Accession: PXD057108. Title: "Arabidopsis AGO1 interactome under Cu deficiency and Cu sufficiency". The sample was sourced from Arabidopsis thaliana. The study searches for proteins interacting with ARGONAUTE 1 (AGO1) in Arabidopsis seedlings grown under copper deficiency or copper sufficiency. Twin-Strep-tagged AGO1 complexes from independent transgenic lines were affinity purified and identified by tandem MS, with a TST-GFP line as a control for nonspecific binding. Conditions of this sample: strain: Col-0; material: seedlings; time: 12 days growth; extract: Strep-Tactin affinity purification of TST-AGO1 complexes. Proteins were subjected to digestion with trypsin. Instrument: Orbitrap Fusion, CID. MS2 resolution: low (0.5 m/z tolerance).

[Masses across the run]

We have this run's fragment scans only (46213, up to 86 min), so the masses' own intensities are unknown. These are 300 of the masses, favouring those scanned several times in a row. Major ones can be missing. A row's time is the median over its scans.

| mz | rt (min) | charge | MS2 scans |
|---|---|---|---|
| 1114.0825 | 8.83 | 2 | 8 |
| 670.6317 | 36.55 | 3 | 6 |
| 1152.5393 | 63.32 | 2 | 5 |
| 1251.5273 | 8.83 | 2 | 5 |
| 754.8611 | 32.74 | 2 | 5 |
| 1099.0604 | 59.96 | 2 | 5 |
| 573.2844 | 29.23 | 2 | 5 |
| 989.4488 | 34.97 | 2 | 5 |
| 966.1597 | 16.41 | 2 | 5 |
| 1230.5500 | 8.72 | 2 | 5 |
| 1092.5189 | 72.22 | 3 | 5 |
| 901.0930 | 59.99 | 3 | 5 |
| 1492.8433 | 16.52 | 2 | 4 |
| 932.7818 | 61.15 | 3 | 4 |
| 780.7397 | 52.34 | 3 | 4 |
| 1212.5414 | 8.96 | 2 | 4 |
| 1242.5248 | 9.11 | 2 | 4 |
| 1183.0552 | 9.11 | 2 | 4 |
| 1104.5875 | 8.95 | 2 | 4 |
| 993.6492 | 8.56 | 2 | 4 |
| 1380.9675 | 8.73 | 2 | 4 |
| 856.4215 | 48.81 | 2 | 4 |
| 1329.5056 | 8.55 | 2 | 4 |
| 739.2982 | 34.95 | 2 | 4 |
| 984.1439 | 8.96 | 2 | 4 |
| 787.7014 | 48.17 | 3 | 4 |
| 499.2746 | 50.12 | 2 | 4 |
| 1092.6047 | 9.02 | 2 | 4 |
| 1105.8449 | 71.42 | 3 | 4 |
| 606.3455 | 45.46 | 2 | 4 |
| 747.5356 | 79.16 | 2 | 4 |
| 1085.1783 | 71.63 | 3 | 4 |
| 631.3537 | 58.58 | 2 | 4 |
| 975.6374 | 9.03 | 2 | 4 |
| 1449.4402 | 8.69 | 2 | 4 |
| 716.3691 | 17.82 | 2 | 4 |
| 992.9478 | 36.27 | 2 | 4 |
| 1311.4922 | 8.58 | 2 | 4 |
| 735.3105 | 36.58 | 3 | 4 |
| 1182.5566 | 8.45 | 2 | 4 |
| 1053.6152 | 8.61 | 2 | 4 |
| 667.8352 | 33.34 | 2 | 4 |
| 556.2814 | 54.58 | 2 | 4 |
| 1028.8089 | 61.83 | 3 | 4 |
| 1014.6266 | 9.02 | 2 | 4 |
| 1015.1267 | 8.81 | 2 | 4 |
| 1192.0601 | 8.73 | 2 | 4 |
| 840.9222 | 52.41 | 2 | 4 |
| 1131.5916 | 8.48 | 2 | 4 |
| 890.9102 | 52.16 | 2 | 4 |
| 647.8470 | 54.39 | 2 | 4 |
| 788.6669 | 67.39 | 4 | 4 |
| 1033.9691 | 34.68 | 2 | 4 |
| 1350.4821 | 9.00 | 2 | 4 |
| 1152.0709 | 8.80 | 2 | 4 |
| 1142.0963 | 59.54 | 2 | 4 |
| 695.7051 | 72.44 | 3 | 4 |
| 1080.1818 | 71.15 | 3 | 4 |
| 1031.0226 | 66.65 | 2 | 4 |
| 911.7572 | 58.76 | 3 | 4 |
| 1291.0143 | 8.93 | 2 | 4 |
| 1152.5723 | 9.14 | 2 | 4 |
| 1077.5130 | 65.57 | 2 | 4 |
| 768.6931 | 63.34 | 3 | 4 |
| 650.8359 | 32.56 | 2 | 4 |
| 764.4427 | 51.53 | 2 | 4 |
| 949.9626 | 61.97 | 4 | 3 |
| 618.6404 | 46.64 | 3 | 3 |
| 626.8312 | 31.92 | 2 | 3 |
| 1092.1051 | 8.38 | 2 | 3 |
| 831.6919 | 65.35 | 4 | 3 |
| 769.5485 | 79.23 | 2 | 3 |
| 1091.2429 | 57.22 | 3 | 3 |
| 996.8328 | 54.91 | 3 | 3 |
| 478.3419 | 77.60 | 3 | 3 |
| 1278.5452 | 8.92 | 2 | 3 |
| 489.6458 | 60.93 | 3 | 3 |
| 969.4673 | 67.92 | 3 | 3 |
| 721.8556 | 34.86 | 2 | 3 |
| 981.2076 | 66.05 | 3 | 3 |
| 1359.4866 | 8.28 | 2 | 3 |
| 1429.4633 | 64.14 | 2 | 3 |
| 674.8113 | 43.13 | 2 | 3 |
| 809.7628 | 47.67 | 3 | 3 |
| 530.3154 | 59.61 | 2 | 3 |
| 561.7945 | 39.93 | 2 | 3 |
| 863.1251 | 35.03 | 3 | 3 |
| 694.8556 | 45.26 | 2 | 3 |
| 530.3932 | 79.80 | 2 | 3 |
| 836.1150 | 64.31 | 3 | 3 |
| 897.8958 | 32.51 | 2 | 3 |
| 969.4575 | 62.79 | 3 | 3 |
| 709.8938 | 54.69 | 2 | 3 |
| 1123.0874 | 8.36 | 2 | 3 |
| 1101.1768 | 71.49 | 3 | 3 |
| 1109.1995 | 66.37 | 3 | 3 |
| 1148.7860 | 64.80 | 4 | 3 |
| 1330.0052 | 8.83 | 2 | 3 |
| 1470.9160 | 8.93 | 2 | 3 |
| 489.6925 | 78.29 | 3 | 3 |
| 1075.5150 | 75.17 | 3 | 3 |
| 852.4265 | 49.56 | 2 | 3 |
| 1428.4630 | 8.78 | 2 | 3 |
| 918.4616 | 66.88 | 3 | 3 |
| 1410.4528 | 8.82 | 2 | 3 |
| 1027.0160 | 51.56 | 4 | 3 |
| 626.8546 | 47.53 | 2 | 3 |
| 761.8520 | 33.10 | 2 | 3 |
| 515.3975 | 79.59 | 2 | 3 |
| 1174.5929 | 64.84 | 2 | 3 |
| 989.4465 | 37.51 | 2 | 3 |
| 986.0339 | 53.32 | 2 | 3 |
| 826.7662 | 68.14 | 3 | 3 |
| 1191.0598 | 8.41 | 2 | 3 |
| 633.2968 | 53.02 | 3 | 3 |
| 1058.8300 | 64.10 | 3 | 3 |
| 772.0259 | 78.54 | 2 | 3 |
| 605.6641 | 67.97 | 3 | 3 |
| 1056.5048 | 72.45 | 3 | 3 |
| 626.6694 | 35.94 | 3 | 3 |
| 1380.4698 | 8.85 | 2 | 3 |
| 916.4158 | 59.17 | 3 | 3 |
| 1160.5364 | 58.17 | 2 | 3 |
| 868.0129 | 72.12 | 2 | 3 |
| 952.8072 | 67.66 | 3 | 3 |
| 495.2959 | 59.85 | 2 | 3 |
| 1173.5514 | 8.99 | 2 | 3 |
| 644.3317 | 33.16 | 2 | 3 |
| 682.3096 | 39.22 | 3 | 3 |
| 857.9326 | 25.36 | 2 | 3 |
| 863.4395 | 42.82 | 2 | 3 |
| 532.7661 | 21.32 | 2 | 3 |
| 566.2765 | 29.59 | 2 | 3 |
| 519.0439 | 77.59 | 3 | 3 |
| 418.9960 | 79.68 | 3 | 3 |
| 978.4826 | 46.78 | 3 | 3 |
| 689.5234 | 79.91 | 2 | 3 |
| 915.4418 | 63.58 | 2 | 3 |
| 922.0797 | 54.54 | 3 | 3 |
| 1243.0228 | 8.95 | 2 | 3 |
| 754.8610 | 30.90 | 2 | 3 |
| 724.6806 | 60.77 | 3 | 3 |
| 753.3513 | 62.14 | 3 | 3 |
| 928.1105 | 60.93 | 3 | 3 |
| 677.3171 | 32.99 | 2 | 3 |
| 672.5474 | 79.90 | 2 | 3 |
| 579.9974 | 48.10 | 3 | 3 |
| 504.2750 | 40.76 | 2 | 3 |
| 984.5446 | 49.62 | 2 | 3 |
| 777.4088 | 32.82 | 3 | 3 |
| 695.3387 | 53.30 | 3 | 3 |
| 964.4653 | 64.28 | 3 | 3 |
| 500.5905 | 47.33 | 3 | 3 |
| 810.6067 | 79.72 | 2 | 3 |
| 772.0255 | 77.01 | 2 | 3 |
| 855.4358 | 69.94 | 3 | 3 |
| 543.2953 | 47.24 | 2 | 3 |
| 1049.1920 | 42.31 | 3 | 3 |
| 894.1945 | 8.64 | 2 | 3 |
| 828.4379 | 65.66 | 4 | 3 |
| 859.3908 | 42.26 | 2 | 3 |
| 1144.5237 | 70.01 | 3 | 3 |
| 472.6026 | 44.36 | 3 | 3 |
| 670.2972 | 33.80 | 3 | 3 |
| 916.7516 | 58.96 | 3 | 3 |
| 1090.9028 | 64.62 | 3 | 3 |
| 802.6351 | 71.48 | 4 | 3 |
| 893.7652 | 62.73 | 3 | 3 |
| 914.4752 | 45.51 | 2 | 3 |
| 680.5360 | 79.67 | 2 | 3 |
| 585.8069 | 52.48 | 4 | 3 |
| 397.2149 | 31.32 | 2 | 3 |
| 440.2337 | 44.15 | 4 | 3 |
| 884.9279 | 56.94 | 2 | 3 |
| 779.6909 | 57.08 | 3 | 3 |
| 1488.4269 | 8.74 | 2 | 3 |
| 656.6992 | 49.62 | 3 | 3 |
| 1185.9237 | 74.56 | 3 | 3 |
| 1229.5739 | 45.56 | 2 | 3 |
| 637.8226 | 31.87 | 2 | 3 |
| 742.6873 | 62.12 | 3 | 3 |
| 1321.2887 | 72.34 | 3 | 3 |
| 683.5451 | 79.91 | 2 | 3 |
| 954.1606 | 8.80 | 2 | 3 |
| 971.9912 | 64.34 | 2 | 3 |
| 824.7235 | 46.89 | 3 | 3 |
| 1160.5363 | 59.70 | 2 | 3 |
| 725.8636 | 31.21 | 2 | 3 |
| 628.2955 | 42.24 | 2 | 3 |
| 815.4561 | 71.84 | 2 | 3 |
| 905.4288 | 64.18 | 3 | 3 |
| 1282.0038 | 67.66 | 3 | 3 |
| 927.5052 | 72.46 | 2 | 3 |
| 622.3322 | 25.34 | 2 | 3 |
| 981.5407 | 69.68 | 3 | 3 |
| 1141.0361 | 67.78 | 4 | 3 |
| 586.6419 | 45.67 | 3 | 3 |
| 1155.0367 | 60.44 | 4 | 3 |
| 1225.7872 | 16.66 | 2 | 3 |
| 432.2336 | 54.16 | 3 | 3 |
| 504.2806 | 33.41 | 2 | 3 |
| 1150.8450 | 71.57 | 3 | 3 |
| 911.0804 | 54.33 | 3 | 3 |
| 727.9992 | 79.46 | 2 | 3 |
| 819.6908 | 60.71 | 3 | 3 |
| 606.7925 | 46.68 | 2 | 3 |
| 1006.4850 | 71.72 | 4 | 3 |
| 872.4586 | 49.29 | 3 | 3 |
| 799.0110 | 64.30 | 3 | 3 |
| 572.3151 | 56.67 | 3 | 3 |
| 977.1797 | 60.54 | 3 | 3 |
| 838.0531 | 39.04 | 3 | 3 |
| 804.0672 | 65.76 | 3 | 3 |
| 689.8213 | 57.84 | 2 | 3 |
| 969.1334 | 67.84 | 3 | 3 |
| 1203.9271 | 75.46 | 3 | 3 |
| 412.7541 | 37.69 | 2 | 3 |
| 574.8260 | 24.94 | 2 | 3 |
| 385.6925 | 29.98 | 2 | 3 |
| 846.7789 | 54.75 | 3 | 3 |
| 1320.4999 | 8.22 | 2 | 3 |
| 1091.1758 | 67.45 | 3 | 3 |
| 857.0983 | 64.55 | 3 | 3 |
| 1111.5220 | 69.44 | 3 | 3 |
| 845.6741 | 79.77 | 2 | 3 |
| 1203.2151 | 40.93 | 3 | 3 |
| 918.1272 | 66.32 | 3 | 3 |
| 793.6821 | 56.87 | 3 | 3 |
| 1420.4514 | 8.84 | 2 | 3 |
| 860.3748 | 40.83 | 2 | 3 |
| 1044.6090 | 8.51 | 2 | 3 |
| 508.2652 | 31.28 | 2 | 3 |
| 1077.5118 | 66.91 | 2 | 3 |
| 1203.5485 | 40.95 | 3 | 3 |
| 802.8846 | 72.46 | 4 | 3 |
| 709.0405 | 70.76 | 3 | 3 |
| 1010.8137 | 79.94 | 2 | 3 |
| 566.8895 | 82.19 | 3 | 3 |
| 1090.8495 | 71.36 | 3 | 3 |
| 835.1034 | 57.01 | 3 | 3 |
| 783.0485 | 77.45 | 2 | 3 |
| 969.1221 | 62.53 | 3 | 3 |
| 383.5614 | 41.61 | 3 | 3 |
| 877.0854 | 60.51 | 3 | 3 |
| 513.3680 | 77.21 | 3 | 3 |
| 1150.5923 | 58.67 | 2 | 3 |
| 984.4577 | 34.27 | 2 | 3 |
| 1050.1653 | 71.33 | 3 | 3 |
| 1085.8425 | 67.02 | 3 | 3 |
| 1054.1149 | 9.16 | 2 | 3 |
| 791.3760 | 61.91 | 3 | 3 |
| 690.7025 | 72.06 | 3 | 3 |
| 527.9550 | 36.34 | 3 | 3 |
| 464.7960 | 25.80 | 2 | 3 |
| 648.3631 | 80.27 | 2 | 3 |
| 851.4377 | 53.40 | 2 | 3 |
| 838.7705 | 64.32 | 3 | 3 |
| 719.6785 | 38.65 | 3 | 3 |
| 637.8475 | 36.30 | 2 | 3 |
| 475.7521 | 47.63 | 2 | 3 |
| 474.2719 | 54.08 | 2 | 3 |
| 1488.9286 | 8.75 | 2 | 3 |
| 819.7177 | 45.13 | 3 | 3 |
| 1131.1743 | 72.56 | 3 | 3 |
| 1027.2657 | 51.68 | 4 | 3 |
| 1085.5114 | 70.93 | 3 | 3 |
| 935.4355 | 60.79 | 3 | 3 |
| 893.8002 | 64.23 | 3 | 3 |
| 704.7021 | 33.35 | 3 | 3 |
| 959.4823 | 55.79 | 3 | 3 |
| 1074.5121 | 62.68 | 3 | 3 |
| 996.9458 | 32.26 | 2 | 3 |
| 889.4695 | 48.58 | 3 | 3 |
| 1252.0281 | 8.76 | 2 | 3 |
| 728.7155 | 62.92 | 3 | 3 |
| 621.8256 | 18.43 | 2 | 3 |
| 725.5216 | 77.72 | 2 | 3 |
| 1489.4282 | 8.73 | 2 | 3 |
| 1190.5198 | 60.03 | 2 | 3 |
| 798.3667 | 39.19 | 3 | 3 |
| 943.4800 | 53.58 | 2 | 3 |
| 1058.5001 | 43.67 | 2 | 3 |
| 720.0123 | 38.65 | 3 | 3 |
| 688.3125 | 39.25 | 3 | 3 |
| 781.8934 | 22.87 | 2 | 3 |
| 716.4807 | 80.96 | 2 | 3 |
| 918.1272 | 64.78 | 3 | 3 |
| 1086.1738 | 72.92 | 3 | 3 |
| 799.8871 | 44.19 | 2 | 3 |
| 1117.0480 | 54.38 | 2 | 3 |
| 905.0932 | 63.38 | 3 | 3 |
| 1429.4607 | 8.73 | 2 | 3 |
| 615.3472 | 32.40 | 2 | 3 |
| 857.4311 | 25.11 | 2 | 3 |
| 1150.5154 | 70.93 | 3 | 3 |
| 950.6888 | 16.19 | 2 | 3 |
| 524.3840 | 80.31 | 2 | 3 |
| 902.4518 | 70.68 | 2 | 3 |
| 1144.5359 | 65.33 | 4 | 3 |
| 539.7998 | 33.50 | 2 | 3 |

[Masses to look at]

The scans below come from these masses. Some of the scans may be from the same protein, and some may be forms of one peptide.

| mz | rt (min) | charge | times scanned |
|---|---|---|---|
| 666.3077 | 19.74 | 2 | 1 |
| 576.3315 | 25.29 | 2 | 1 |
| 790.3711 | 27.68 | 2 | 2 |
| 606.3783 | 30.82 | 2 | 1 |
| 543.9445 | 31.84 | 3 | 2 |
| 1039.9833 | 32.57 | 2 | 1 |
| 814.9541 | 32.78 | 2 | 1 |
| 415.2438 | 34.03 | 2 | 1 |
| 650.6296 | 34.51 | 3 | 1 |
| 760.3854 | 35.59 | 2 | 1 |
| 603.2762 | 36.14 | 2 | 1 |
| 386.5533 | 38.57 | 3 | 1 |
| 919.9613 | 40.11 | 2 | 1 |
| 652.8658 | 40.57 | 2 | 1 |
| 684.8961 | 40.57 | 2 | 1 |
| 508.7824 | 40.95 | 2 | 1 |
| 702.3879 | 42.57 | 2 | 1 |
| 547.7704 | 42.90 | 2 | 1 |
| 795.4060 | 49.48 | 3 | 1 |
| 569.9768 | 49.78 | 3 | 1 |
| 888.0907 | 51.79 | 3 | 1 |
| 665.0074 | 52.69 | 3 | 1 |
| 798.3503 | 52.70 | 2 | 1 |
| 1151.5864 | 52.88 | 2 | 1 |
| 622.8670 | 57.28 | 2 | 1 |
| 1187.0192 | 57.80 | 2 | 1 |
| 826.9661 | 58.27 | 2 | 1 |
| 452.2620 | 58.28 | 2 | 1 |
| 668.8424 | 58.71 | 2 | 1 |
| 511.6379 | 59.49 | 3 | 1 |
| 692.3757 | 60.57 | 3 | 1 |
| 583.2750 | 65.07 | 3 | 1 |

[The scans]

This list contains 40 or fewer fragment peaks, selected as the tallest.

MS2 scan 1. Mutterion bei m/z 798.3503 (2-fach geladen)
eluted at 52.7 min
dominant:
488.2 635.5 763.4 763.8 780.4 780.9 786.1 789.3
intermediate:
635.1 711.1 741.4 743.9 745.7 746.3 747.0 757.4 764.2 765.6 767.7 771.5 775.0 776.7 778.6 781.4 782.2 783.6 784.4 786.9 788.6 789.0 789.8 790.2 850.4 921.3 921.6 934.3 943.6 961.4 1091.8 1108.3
Best hit: ADMNGWASQFPSER, 0.90
Source protein: KH domain-containing protein At4g26480 (At4g26480, Q0WLR1) (or a close relative)
Annotated peaks:
| m/z | ion |
|---|---|
| 488.2 | y(4) |
| 635.5 | y(5) |
| 746.3 | b(7) |
| 763.4 | y(6) |
| 789.3 | precursor-H2O++ |
| 850.4 | y(7) |
| 921.6 | y(8) |
| 961.4 | b(9) |
| 1108.3 | b(10) |

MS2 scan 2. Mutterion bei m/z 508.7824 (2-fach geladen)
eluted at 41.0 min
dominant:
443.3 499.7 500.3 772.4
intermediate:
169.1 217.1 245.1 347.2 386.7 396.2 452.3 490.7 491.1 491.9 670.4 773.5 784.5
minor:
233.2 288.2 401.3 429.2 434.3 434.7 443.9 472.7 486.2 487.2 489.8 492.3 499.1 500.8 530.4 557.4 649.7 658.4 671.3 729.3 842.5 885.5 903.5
Best hit: LMNQEILR, 0.99
Source protein: KH domain-containing protein At4g26480 (At4g26480, Q0WLR1)
Annotated peaks:
| m/z | ion |
|---|---|
| 217.1 | a(2) |
| 245.1 | b(2) |
| 288.2 | y(2) |
| 386.7 | y(6)++ |
| 401.3 | y(3) |
| 443.3 | y(7)-H2O++ |
| 452.3 | y(7)++ |
| 487.2 | b(4) |
| 499.7 | precursor-H2O++ |
| 530.4 | y(4) |
| 658.4 | y(5) |
| 729.3 | b(6) |
| 772.4 | y(6) |
| 773.5 | y(6) M+1 |
| 842.5 | b(7) |
| 885.5 | y(7)-H2O |
| 903.5 | y(7) |

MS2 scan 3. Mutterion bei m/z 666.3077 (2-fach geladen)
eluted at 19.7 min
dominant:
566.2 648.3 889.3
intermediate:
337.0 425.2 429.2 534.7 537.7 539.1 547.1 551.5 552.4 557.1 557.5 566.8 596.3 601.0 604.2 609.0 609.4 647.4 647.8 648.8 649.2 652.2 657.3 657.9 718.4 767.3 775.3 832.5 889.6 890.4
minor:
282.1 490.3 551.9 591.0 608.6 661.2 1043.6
Best hit: SLGGGAGGGGGGGGSGGGR, 0.99
Source protein: KH domain-containing protein At4g26480 (At4g26480, Q0WLR1)
Annotated peaks:
| m/z | ion |
|---|---|
| 425.2 | b(6)-H2O |
| 490.3 | y(6) |
| 537.7 | y(16)++ |
| 539.1 | b(8)-H2O |
| 547.1 | y(7) |
| 557.1 | b(8) |
| 566.2 | y(17)++ |
| 596.3 | b(9)-H2O |
| 604.2 | y(8) |
| 657.3 | precursor-H2O++ |
| 661.2 | y(9) |
| 718.4 | y(10) |
| 767.3 | b(12)-H2O |
| 775.3 | y(11) |
| 832.5 | y(12) |
| 889.3 | y(13) |
| 1043.6 | b(16) |

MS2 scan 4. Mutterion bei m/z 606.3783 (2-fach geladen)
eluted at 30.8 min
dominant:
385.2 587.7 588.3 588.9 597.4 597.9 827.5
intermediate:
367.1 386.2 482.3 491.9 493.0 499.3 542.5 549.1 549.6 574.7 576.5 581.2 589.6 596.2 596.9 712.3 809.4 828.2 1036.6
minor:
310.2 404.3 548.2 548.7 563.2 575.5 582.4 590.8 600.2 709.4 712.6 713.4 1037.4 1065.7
Best hit: RLDPVKVTGVK, 0.99
Source protein: MD-2-related lipid-recognition domain-containing protein (AN1_LOCUS14714, A0A654FH82)
Annotated peaks:
| m/z | ion |
|---|---|
| 367.1 | b(3)-H2O |
| 385.2 | b(3) |
| 386.2 | b(3) M+1 |
| 404.3 | y(4) |
| 482.3 | b(4) |
| 563.2 | b(5)-H2O |
| 581.2 | b(5) |
| 597.4 | precursor-H2O++ |
| 709.4 | b(6) |
| 712.6 | y(7)-H2O |
| 809.4 | y(8)-H2O |
| 827.5 | y(8) |
| 1065.7 | b(10) |

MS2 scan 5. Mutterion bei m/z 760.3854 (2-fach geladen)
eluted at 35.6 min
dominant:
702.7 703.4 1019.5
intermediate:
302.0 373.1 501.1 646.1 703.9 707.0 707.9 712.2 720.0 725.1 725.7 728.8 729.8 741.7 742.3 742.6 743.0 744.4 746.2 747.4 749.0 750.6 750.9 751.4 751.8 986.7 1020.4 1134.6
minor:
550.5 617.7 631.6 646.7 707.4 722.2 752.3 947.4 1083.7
Best hit: GSIKDPIKEDMMR, 0.90
Source protein: KH domain-containing protein At4g26480 (At4g26480, Q0WLR1)
Annotated peaks:
| m/z | ion |
|---|---|
| 501.1 | b(5) |
| 751.4 | precursor-H2O++ |
| 1019.5 | y(8) |
| 1020.4 | y(8) M+1 |
| 1083.7 | b(10) |
| 1134.6 | y(9) |

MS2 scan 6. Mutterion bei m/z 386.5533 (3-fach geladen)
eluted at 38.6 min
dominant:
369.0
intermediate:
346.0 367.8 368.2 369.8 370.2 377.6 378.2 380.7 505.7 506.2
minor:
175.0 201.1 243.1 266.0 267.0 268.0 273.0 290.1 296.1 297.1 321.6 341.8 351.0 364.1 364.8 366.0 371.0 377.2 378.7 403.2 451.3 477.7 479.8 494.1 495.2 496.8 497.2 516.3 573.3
Best hit: FGRPPSLIDR, 0.99
Source protein: cDNA-5-encoded protein (Q38810)
Annotated peaks:
| m/z | ion |
|---|---|
| 175.0 | y(1) |
| 290.1 | y(2) |
| 369.0 | b(7)-H2O++ |
| 378.2 | b(7)++ |
| 380.7 | precursor-H2O+++ |
| 403.2 | y(3) |
| 506.2 | y(9)++ |
| 516.3 | y(4) |

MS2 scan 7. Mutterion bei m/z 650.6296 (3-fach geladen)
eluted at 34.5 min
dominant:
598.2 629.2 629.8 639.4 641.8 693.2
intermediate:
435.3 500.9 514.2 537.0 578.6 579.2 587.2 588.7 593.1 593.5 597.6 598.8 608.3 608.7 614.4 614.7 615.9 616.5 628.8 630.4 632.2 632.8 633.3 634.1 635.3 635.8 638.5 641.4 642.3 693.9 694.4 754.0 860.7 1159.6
Best hit: no peptide assigned

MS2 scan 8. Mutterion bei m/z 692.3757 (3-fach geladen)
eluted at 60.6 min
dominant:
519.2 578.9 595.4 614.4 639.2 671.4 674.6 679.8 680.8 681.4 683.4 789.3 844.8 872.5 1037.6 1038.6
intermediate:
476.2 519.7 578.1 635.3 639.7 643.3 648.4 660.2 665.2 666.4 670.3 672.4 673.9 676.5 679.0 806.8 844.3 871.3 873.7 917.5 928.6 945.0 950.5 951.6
Best hit: unidentified

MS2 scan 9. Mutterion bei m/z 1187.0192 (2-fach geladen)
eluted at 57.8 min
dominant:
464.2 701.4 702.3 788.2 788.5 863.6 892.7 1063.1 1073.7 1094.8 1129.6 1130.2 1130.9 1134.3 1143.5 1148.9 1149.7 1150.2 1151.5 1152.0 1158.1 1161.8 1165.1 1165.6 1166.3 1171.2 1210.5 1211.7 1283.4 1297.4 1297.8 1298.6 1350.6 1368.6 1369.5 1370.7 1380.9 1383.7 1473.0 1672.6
Best hit: LISDC(cam)SSEIASC(cam)FDSPSDNLR, 0.90
Source protein: Protein TPLATE (TPLATE, F4J8D3)
Annotated peaks:
| m/z | ion |
|---|---|
| 701.4 | y(6) |
| 702.3 | y(6) M+1 |
| 788.2 | y(7) |
| 1210.5 | y(10) |
| 1297.8 | y(11) |
| 1298.6 | y(11) M+1 |
| 1368.6 | y(12) |
| 1369.5 | y(12) M+1 |
| 1672.6 | b(15) |

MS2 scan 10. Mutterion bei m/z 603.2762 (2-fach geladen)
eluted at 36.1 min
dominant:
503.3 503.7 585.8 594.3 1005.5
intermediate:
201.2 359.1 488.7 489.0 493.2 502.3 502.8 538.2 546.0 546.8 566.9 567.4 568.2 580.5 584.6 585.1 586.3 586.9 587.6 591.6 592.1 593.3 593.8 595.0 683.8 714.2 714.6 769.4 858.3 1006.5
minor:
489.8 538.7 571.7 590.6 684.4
Best hit: TVFGSSYSDSR, 0.90
Source protein: RNA binding (RRM/RBD/RNP motifs) family protein (At2g28540, A0A178VWU0)
Annotated peaks:
| m/z | ion |
|---|---|
| 201.2 | b(2) |
| 359.1 | y(3)-H2O |
| 503.3 | y(9)++ |
| 594.3 | precursor-H2O++ |
| 714.2 | y(6) |
| 858.3 | y(8) |
| 1005.5 | y(9) |
| 1006.5 | y(9) M+1 |

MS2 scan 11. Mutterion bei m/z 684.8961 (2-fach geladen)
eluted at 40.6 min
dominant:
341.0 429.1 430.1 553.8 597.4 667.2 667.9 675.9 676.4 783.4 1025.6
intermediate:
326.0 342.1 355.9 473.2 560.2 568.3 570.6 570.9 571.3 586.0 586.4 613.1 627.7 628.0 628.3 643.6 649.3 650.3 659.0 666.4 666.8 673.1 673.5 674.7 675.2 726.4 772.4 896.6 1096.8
Best hit: GSKAELGEPVILR, 0.99
Source protein: Protein TPLATE (TPLATE, F4J8D3)
Annotated peaks:
| m/z | ion |
|---|---|
| 473.2 | b(5) |
| 568.3 | b(6)-H2O |
| 597.4 | y(5) |
| 613.1 | y(11)++ |
| 675.9 | precursor-H2O++ |
| 726.4 | y(6) |
| 772.4 | b(8) |
| 783.4 | y(7) |
| 896.6 | y(8) |
| 1025.6 | y(9) |

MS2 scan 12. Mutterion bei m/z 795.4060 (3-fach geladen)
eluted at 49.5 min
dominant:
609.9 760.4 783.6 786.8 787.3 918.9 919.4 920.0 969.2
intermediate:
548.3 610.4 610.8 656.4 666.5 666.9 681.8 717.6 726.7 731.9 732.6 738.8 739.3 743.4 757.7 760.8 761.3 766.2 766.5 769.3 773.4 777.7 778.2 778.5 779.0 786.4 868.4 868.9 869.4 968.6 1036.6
Best hit: GLDYVTESSTLPSSYKPTSVPR, 0.90
Source protein: RNA binding (RRM/RBD/RNP motifs) family protein (At2g28540, A0A178VWU0)
Annotated peaks:
| m/z | ion |
|---|---|
| 548.3 | b(5) |
| 609.9 | y(11)++ |
| 656.4 | y(6) |
| 666.5 | y(12)++ |
| 760.8 | y(14)++ |
| 766.5 | y(7)-H2O |
| 868.4 | y(16)++ |
| 919.4 | y(17)++ |
| 968.6 | y(18)++ |

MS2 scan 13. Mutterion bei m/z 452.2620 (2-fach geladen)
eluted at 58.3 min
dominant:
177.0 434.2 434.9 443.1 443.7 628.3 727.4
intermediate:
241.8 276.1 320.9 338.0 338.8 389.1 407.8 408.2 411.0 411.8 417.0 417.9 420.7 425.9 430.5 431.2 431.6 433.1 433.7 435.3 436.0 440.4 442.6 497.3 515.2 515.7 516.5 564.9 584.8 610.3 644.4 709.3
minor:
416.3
Best hit: VSITNIVSA, 0.90
Source protein: TRAF-like family protein (At5g26280, A0A1P8BA53)
Annotated peaks:
| m/z | ion |
|---|---|
| 177.0 | y(2) |
| 276.1 | y(3) |
| 389.1 | y(4) |
| 443.1 | precursor-H2O++ |
| 497.3 | b(5)-H2O |
| 515.2 | b(5) |
| 610.3 | b(6)-H2O |
| 628.3 | b(6) |
| 709.3 | b(7)-H2O |
| 727.4 | b(7) |

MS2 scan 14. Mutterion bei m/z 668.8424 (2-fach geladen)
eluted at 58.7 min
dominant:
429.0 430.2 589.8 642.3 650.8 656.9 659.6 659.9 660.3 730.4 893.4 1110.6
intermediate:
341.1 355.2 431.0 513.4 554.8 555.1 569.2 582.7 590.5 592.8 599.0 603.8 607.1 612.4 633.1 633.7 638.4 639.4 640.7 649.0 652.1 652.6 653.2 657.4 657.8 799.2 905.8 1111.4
Best hit: ILGC(cam)YPMDLVR, 0.99
Source protein: Arogenate dehydratase/prephenate dehydratase 1, chloroplastic (ADT1, Q9SA96)
Annotated peaks:
| m/z | ion |
|---|---|
| 607.1 | b(5) |
| 612.4 | y(10)++ |
| 633.1 | y(5) |
| 659.9 | precursor-H2O++ |
| 730.4 | y(6) |
| 893.4 | y(7) |
| 1110.6 | y(9) |
| 1111.4 | y(9) M+1 |

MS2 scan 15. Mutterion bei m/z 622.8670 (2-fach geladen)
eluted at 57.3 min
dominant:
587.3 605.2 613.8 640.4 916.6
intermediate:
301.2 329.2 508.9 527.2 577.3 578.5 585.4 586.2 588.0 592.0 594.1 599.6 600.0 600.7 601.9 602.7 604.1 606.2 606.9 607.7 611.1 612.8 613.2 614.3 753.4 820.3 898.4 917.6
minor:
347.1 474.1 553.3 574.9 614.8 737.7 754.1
Best hit: GTGIYLPPVSLK, 0.90
Source protein: hypothetical protein (At3g12345, A0A384KES6)
Annotated peaks:
| m/z | ion |
|---|---|
| 301.2 | a(4) |
| 329.2 | b(4) or y(3)-H2O |
| 347.1 | y(3) |
| 474.1 | b(5)-H2O |
| 577.3 | a(6) |
| 587.3 | b(6)-H2O |
| 605.2 | b(6) |
| 606.2 | b(6) M+1 |
| 613.8 | precursor-H2O++ |
| 640.4 | y(6) |
| 753.4 | y(7) |
| 898.4 | b(9) |
| 916.6 | y(8) |
| 917.6 | y(8) M+1 |

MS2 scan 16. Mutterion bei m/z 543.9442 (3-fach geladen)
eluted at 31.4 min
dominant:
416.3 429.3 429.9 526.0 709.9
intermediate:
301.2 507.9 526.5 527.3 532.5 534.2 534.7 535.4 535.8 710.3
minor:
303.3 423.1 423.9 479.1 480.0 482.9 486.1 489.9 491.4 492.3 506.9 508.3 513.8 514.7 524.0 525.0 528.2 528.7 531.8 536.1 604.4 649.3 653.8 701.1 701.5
Best hit: no peptide assigned

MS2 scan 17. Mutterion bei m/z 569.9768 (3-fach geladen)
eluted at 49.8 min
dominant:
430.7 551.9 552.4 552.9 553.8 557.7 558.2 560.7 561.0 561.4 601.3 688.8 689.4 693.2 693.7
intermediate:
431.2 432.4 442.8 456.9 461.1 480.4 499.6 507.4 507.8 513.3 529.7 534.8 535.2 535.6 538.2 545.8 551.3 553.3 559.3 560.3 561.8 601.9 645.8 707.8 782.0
Best hit: HVIANPEVVELSLC(cam)K, 0.90
Source protein: Phosphatidate phosphatase PAH2 (PAH2, Q9FMN2)
Annotated peaks:
| m/z | ion |
|---|---|
| 430.7 | b(8)++ |
| 480.4 | b(9)++ |
| 507.4 | y(4) |
| 535.2 | b(5) |
| 601.3 | b(11)++ |

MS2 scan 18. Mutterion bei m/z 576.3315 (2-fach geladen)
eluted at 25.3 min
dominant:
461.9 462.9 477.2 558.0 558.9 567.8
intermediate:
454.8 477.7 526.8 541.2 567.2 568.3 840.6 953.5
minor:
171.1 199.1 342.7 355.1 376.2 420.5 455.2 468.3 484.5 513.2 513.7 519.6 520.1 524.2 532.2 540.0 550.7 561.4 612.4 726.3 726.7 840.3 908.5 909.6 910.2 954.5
Best hit: VVLNNVHSAAK, 0.99
Source protein: RNA binding (RRM/RBD/RNP motifs) family protein (At2g28540, A0A178VWU0)
Annotated peaks:
| m/z | ion |
|---|---|
| 171.1 | a(2) |
| 199.1 | b(2) |
| 376.2 | y(4) |
| 477.2 | y(9)++ |
| 513.2 | y(5) |
| 526.8 | y(10)++ |
| 567.2 | precursor-H2O++ |
| 612.4 | y(6) |
| 726.3 | y(7) |
| 840.6 | y(8) |
| 953.5 | y(9) |
| 954.5 | y(9) M+1 |

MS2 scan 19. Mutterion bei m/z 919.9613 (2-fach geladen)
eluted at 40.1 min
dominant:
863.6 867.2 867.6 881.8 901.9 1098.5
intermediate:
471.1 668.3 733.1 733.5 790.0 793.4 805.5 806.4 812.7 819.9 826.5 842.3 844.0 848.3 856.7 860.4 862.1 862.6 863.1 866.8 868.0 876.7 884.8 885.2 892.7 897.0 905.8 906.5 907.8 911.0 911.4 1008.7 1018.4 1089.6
Best hit: ISELANISYDSANDKAK, 0.90
Source protein: Alanine--tRNA ligase, chloroplastic/mitochondrial (EMB86, Q9FFC7)
Annotated peaks:
| m/z | ion |
|---|---|
| 733.5 | y(7) |
| 819.9 | y(15)++ |
| 848.3 | y(8) |
| 863.6 | y(16)++ |
| 911.0 | precursor-H2O++ |
| 1098.5 | y(10) |

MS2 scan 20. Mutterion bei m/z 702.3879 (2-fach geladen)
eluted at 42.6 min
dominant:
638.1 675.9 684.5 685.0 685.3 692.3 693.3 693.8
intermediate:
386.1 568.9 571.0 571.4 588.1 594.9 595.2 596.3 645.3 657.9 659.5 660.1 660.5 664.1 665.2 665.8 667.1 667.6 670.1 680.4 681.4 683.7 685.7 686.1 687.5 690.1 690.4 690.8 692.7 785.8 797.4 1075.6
Best hit: SQIDYILGKNPR, 0.99
Source protein: Endoglucanase 21 (KOR3, Q9STW8) (or a close relative)
Annotated peaks:
| m/z | ion |
|---|---|
| 571.4 | y(5) |
| 594.9 | y(10)++ |
| 684.5 | y(6) |
| 693.3 | precursor-H2O++ |
| 797.4 | y(7) |
| 1075.6 | y(9) |

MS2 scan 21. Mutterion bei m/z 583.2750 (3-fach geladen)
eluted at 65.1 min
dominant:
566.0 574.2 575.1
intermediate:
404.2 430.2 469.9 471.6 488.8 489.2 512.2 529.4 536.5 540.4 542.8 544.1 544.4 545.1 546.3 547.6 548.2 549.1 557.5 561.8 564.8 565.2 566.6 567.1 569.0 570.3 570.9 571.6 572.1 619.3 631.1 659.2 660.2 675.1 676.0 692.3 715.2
Best hit: SNYFPYGIDFGGPTGR, 0.90
Source protein: GDSL esterase/lipase At1g29670 (At1g29670, Q9C7N4)
Annotated peaks:
| m/z | ion |
|---|---|
| 430.2 | y(4) |
| 488.8 | y(10)++ |
| 512.2 | b(4) |
| 529.4 | b(9)++ |
| 544.4 | y(6) |
| 570.3 | y(11)++ |

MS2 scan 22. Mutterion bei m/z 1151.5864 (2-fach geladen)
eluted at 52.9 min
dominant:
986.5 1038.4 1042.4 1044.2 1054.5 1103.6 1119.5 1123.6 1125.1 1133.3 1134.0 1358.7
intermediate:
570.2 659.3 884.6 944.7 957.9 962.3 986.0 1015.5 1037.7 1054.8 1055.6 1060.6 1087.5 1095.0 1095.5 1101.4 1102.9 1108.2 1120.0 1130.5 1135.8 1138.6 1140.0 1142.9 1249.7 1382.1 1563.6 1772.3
Best hit: KFALSGIGAVGC(cam)SPNALAGSPDGR, 0.90
Source protein: GDSL esterase/lipase At1g29670 (At1g29670, Q9C7N4)
Annotated peaks:
| m/z | ion |
|---|---|
| 570.2 | y(6)-H2O |
| 659.3 | y(7) |
| 944.7 | b(10) |
| 1054.5 | y(11) |
| 1087.5 | y(23)++ |
| 1142.9 | precursor-H2O++ |
| 1358.7 | y(14) |

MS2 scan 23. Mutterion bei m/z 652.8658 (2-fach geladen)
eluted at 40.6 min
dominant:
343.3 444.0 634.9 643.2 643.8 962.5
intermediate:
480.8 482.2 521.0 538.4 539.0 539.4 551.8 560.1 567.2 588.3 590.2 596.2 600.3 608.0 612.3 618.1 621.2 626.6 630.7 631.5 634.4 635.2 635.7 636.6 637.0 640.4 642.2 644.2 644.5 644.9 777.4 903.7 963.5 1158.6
Best hit: LLDDSRYVPVK, 0.98
Source protein: 26S proteasome non-ATPase regulatory subunit 1 homolog A (RPN2A, O48844)
Annotated peaks:
| m/z | ion |
|---|---|
| 343.3 | y(3) |
| 482.2 | y(8)++ or b(8)++ |
| 596.2 | y(10)++ |
| 643.8 | precursor-H2O++ |
| 962.5 | b(8) |
| 1158.6 | b(10) |

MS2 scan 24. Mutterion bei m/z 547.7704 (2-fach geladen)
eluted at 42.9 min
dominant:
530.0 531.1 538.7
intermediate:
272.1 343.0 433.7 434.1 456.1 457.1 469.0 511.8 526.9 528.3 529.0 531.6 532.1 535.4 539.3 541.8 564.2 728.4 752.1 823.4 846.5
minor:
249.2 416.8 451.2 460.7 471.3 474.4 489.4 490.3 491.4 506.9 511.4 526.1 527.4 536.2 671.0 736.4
Best hit: FTDSLGMAPR, 0.99
Source protein: RNA binding (RRM/RBD/RNP motifs) family protein (At2g28540, A0A178VWU0)
Annotated peaks:
| m/z | ion |
|---|---|
| 249.2 | b(2) |
| 272.1 | y(2) |
| 343.0 | y(3) |
| 451.2 | b(4) |
| 456.1 | y(4)-H2O |
| 538.7 | precursor-H2O++ |
| 564.2 | b(5) |
| 752.1 | b(7) |
| 823.4 | b(8) |
| 846.5 | y(8) |

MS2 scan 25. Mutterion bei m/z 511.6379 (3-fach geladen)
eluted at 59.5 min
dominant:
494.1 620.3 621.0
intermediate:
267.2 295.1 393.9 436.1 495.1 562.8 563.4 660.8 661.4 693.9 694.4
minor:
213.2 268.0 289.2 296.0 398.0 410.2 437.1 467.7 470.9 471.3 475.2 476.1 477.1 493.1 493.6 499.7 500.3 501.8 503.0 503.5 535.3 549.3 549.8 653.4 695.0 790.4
Best hit: IVGKPGILGYVFGGR, 0.90
Source protein: Phosphatidate phosphatase PAH2 (PAH2, Q9FMN2)
Annotated peaks:
| m/z | ion |
|---|---|
| 213.2 | b(2) |
| 289.2 | y(3) |
| 398.0 | b(4) |
| 436.1 | y(4) |
| 437.1 | y(4) M+1 |
| 499.7 | b(10)++ |
| 549.3 | b(11)++ |
| 660.8 | y(13)++ |

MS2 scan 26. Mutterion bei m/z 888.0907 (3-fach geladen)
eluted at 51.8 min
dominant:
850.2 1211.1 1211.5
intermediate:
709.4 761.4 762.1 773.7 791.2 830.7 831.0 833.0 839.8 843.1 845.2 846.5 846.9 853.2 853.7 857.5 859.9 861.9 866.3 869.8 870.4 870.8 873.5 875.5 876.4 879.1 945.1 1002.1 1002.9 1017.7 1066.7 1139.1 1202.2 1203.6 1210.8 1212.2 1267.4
Best hit: IQNGC(cam)SNVVSVDADSVVDGYHGITR, 0.90
Source protein: RNA binding (RRM/RBD/RNP motifs) family protein (At2g28540, A0A178VWU0)
Annotated peaks:
| m/z | ion |
|---|---|
| 945.1 | y(18)++ |
| 1002.1 | y(19)++ |
| 1017.7 | y(9) |
| 1203.6 | y(11) |
| 1211.1 | y(23)++ |

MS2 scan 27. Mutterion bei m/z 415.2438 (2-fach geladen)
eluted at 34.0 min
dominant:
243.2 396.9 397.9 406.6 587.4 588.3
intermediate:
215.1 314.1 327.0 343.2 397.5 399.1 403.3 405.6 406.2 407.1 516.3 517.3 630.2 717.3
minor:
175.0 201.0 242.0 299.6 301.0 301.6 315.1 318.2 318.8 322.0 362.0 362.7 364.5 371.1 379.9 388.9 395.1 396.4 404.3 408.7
Best hit: LEAIVER, 0.60; alternatively anything else, 0.40
Source protein: 26S proteasome non-ATPase regulatory subunit 1 homolog A (RPN2A, O48844), if the peptide is right
Annotated peaks:
| m/z | ion |
|---|---|
| 175.0 | y(1) |
| 215.1 | a(2) |
| 243.2 | b(2) |
| 314.1 | b(3) |
| 403.3 | y(3) |
| 404.3 | y(3) M+1 |
| 406.6 | precursor-H2O++ |
| 516.3 | y(4) |
| 587.4 | y(5) |
| 588.3 | y(5) M+1 |

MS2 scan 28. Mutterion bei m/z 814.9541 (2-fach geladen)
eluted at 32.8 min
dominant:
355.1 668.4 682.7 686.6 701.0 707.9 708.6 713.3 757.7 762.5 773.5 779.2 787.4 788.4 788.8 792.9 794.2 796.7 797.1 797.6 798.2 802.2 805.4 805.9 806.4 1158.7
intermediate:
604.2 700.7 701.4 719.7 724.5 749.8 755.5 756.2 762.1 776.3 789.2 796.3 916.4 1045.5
Best hit: TLAGKLEEEQIKNR, 0.90
Source protein: Phospholipase/carboxylesterase/thioesterase domain-containing protein (C24_LOCUS22692, A0A5S9Y6D6)
Annotated peaks:
| m/z | ion |
|---|---|
| 707.9 | y(12)++ |
| 713.3 | b(7) |
| 755.5 | y(13)-H2O++ |
| 787.4 | y(6) |
| 805.9 | precursor-H2O++ |
| 916.4 | y(7) |
| 1045.5 | y(8) |
| 1158.7 | y(9) |

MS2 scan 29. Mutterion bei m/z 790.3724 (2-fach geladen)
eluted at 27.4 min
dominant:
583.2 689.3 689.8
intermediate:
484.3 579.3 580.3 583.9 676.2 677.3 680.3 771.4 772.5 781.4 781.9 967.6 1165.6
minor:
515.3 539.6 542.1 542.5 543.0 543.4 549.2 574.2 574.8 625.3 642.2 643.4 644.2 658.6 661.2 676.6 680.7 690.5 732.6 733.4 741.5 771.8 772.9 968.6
Best hit: SDPDPTPEVQTHTR, 0.90
Source protein: cDNA-5-encoded protein (Q38810)
Annotated peaks:
| m/z | ion |
|---|---|
| 484.3 | a(5) or y(8)++ |
| 583.2 | y(10)++ |
| 625.3 | y(5)-NH3 |
| 642.2 | y(5) |
| 689.3 | y(12)++ |
| 741.5 | y(6) |
| 781.4 | precursor-H2O++ |
| 967.6 | y(8) |
| 968.6 | y(8) M+1 |
| 1165.6 | y(10) |

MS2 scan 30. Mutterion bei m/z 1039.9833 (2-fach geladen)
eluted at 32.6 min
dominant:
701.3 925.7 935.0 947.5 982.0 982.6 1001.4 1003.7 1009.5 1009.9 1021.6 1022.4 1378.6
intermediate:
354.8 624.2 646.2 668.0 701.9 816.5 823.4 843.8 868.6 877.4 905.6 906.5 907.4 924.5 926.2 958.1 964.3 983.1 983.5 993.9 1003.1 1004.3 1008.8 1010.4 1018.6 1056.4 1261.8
Best hit: ASTEKEGDSMQVDSPAAVEK, 0.90
Source protein: 26S proteasome non-ATPase regulatory subunit 1 homolog A (RPN2A, O48844)
Annotated peaks:
| m/z | ion |
|---|---|
| 646.2 | b(6) |
| 701.3 | y(7) |
| 816.5 | y(8) |
| 877.4 | a(9) |
| 905.6 | b(9) |
| 906.5 | b(9) M+1 |
| 1018.6 | b(10)-H2O |
| 1261.8 | y(12) |
| 1378.6 | b(13) |

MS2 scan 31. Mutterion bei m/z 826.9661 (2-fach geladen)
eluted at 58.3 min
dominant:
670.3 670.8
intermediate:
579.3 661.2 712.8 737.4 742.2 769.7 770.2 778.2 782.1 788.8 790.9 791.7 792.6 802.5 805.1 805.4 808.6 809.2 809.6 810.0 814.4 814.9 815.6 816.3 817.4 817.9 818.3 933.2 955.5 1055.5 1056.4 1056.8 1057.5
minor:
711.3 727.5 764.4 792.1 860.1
Best hit: EAIPSVTPSTPLTALR, 0.60; alternatively anything else, 0.40
Source protein: Rho GTPase-activating protein 6 (ROPGAP6, Q9FMP8), if the peptide is right
Annotated peaks:
| m/z | ion |
|---|---|
| 579.3 | b(6)-H2O |
| 670.3 | y(6) |
| 817.9 | precursor-H2O++ |
| 955.5 | y(9) |

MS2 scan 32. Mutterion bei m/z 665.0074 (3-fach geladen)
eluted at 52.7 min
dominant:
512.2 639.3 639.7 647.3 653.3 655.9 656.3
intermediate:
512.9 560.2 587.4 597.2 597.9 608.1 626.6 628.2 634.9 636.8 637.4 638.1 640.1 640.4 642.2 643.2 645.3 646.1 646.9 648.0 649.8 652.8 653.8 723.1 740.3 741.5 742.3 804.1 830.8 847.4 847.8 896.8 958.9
Best hit: EAVSGGLKVEPGFSPFSER, 0.50; alternatively anything else, 0.50
Source protein: hypothetical protein (At3g12345, A0A384KES6), if the peptide is right
Annotated peaks:
| m/z | ion |
|---|---|
| 512.2 | y(9)++ |
| 626.6 | y(11)++ |
| 804.1 | y(15)++ |
| 847.4 | y(16)++ |

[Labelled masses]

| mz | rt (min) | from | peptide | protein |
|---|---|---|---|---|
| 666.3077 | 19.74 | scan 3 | SLGGGAGGGGGGGGSGGGR | At4g26480 |
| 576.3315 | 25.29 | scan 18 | VVLNNVHSAAK | RNA binding (RRM/RBD/RNP motifs) family protein (A0A178VWU0) |
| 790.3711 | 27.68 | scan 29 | SDPDPTPEVQTHTR | cDNA-5-encoded protein (Q38810) |
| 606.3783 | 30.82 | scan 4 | RLDPVKVTGVK | MD-2-related lipid-recognition domain-containing protein (A0A654FH82) |
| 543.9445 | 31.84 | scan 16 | unassigned | - |
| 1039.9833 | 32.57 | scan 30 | ASTEKEGDSMQVDSPAAVEK | RPN2A |
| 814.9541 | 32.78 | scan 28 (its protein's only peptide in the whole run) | TLAGKLEEEQIKNR | Phospholipase/carboxylesterase/thioesterase domain-containing protein (A0A5S9Y6D6) (rests on one peptide) |
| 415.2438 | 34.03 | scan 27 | LEAIVER (uncertain) | RPN2A, if the peptide is right |
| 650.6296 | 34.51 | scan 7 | unassigned | - |
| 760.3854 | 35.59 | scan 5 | GSIKDPIKEDMMR | At4g26480 |
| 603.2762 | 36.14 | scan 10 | TVFGSSYSDSR | RNA binding (RRM/RBD/RNP motifs) family protein (A0A178VWU0) |
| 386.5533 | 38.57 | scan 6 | FGRPPSLIDR | cDNA-5-encoded protein (Q38810) |
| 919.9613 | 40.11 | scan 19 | ISELANISYDSANDKAK | EMB86 |
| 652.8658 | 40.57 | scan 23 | LLDDSRYVPVK | RPN2A |
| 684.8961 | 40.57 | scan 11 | GSKAELGEPVILR | TPLATE |
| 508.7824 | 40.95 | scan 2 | LMNQEILR | At4g26480 |
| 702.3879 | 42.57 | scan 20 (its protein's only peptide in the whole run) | SQIDYILGKNPR | KOR3 (or a close relative) (rests on one peptide) |
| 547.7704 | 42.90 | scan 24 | FTDSLGMAPR | RNA binding (RRM/RBD/RNP motifs) family protein (A0A178VWU0) |
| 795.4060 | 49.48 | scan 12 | GLDYVTESSTLPSSYKPTSVPR | RNA binding (RRM/RBD/RNP motifs) family protein (A0A178VWU0) |
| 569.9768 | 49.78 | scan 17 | HVIANPEVVELSLC(cam)K | PAH2 |
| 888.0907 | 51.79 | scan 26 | IQNGC(cam)SNVVSVDADSVVDGYHGITR | RNA binding (RRM/RBD/RNP motifs) family protein (A0A178VWU0) |
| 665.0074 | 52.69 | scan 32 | EAVSGGLKVEPGFSPFSER (uncertain) | hypothetical protein (A0A384KES6), if the peptide is right |
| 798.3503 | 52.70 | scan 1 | ADMNGWASQFPSER | At4g26480 (or a close relative) |
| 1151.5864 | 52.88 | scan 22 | KFALSGIGAVGC(cam)SPNALAGSPDGR | At1g29670 |
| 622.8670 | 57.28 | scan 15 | GTGIYLPPVSLK | hypothetical protein (A0A384KES6) |
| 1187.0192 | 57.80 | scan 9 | LISDC(cam)SSEIASC(cam)FDSPSDNLR | TPLATE |
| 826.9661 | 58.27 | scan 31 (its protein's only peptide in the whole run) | EAIPSVTPSTPLTALR (uncertain) | ROPGAP6, if the peptide is right (rests on one peptide) |
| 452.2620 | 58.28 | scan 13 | VSITNIVSA | TRAF-like family protein (A0A1P8BA53) |
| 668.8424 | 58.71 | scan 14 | ILGC(cam)YPMDLVR | ADT1 |
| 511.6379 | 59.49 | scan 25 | IVGKPGILGYVFGGR | PAH2 |
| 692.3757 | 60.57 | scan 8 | unassigned | - |
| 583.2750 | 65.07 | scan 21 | SNYFPYGIDFGGPTGR | At1g29670 |

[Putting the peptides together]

- Scans 1, 2, 3 and 5: 4 peptides of KH domain-containing protein At4g26480 (At4g26480, Q0WLR1). These scans cover residues 6-24, 85-92, 123-136 and 205-217 of its 308 residues. 1 of the peptides could also come from a close relative.
- Scans 6 and 29: 2 peptides of cDNA-5-encoded protein (Q38810). These scans cover residues 62-71 and 179-192 of its 289 residues.
- Scans 9 and 11: 2 peptides of Protein TPLATE (TPLATE, F4J8D3). These scans cover residues 112-132 and 892-904 of its 1176 residues.
- Scans 10, 12, 18, 24 and 26: 5 peptides of RNA binding (RRM/RBD/RNP motifs) family protein (At2g28540, A0A178VWU0). These scans cover residues 277-287, 427-451, 571-581, 745-766 and 894-903 of its 960 residues.
- Scans 17 and 25: 2 peptides of Phosphatidate phosphatase PAH2 (PAH2, Q9FMN2). These scans cover residues 147-161 and 532-546 of its 930 residues.
- Scans 21 and 22: 2 peptides of GDSL esterase/lipase At1g29670 (At1g29670, Q9C7N4). These scans cover residues 55-70 and 214-237 of its 363 residues.
- Scans 23 and 30: 2 peptides of 26S proteasome non-ATPase regulatory subunit 1 homolog A (RPN2A, O48844). These scans cover residues 883-902 and 930-940 of its 1004 residues. Scan 27 may belong here too.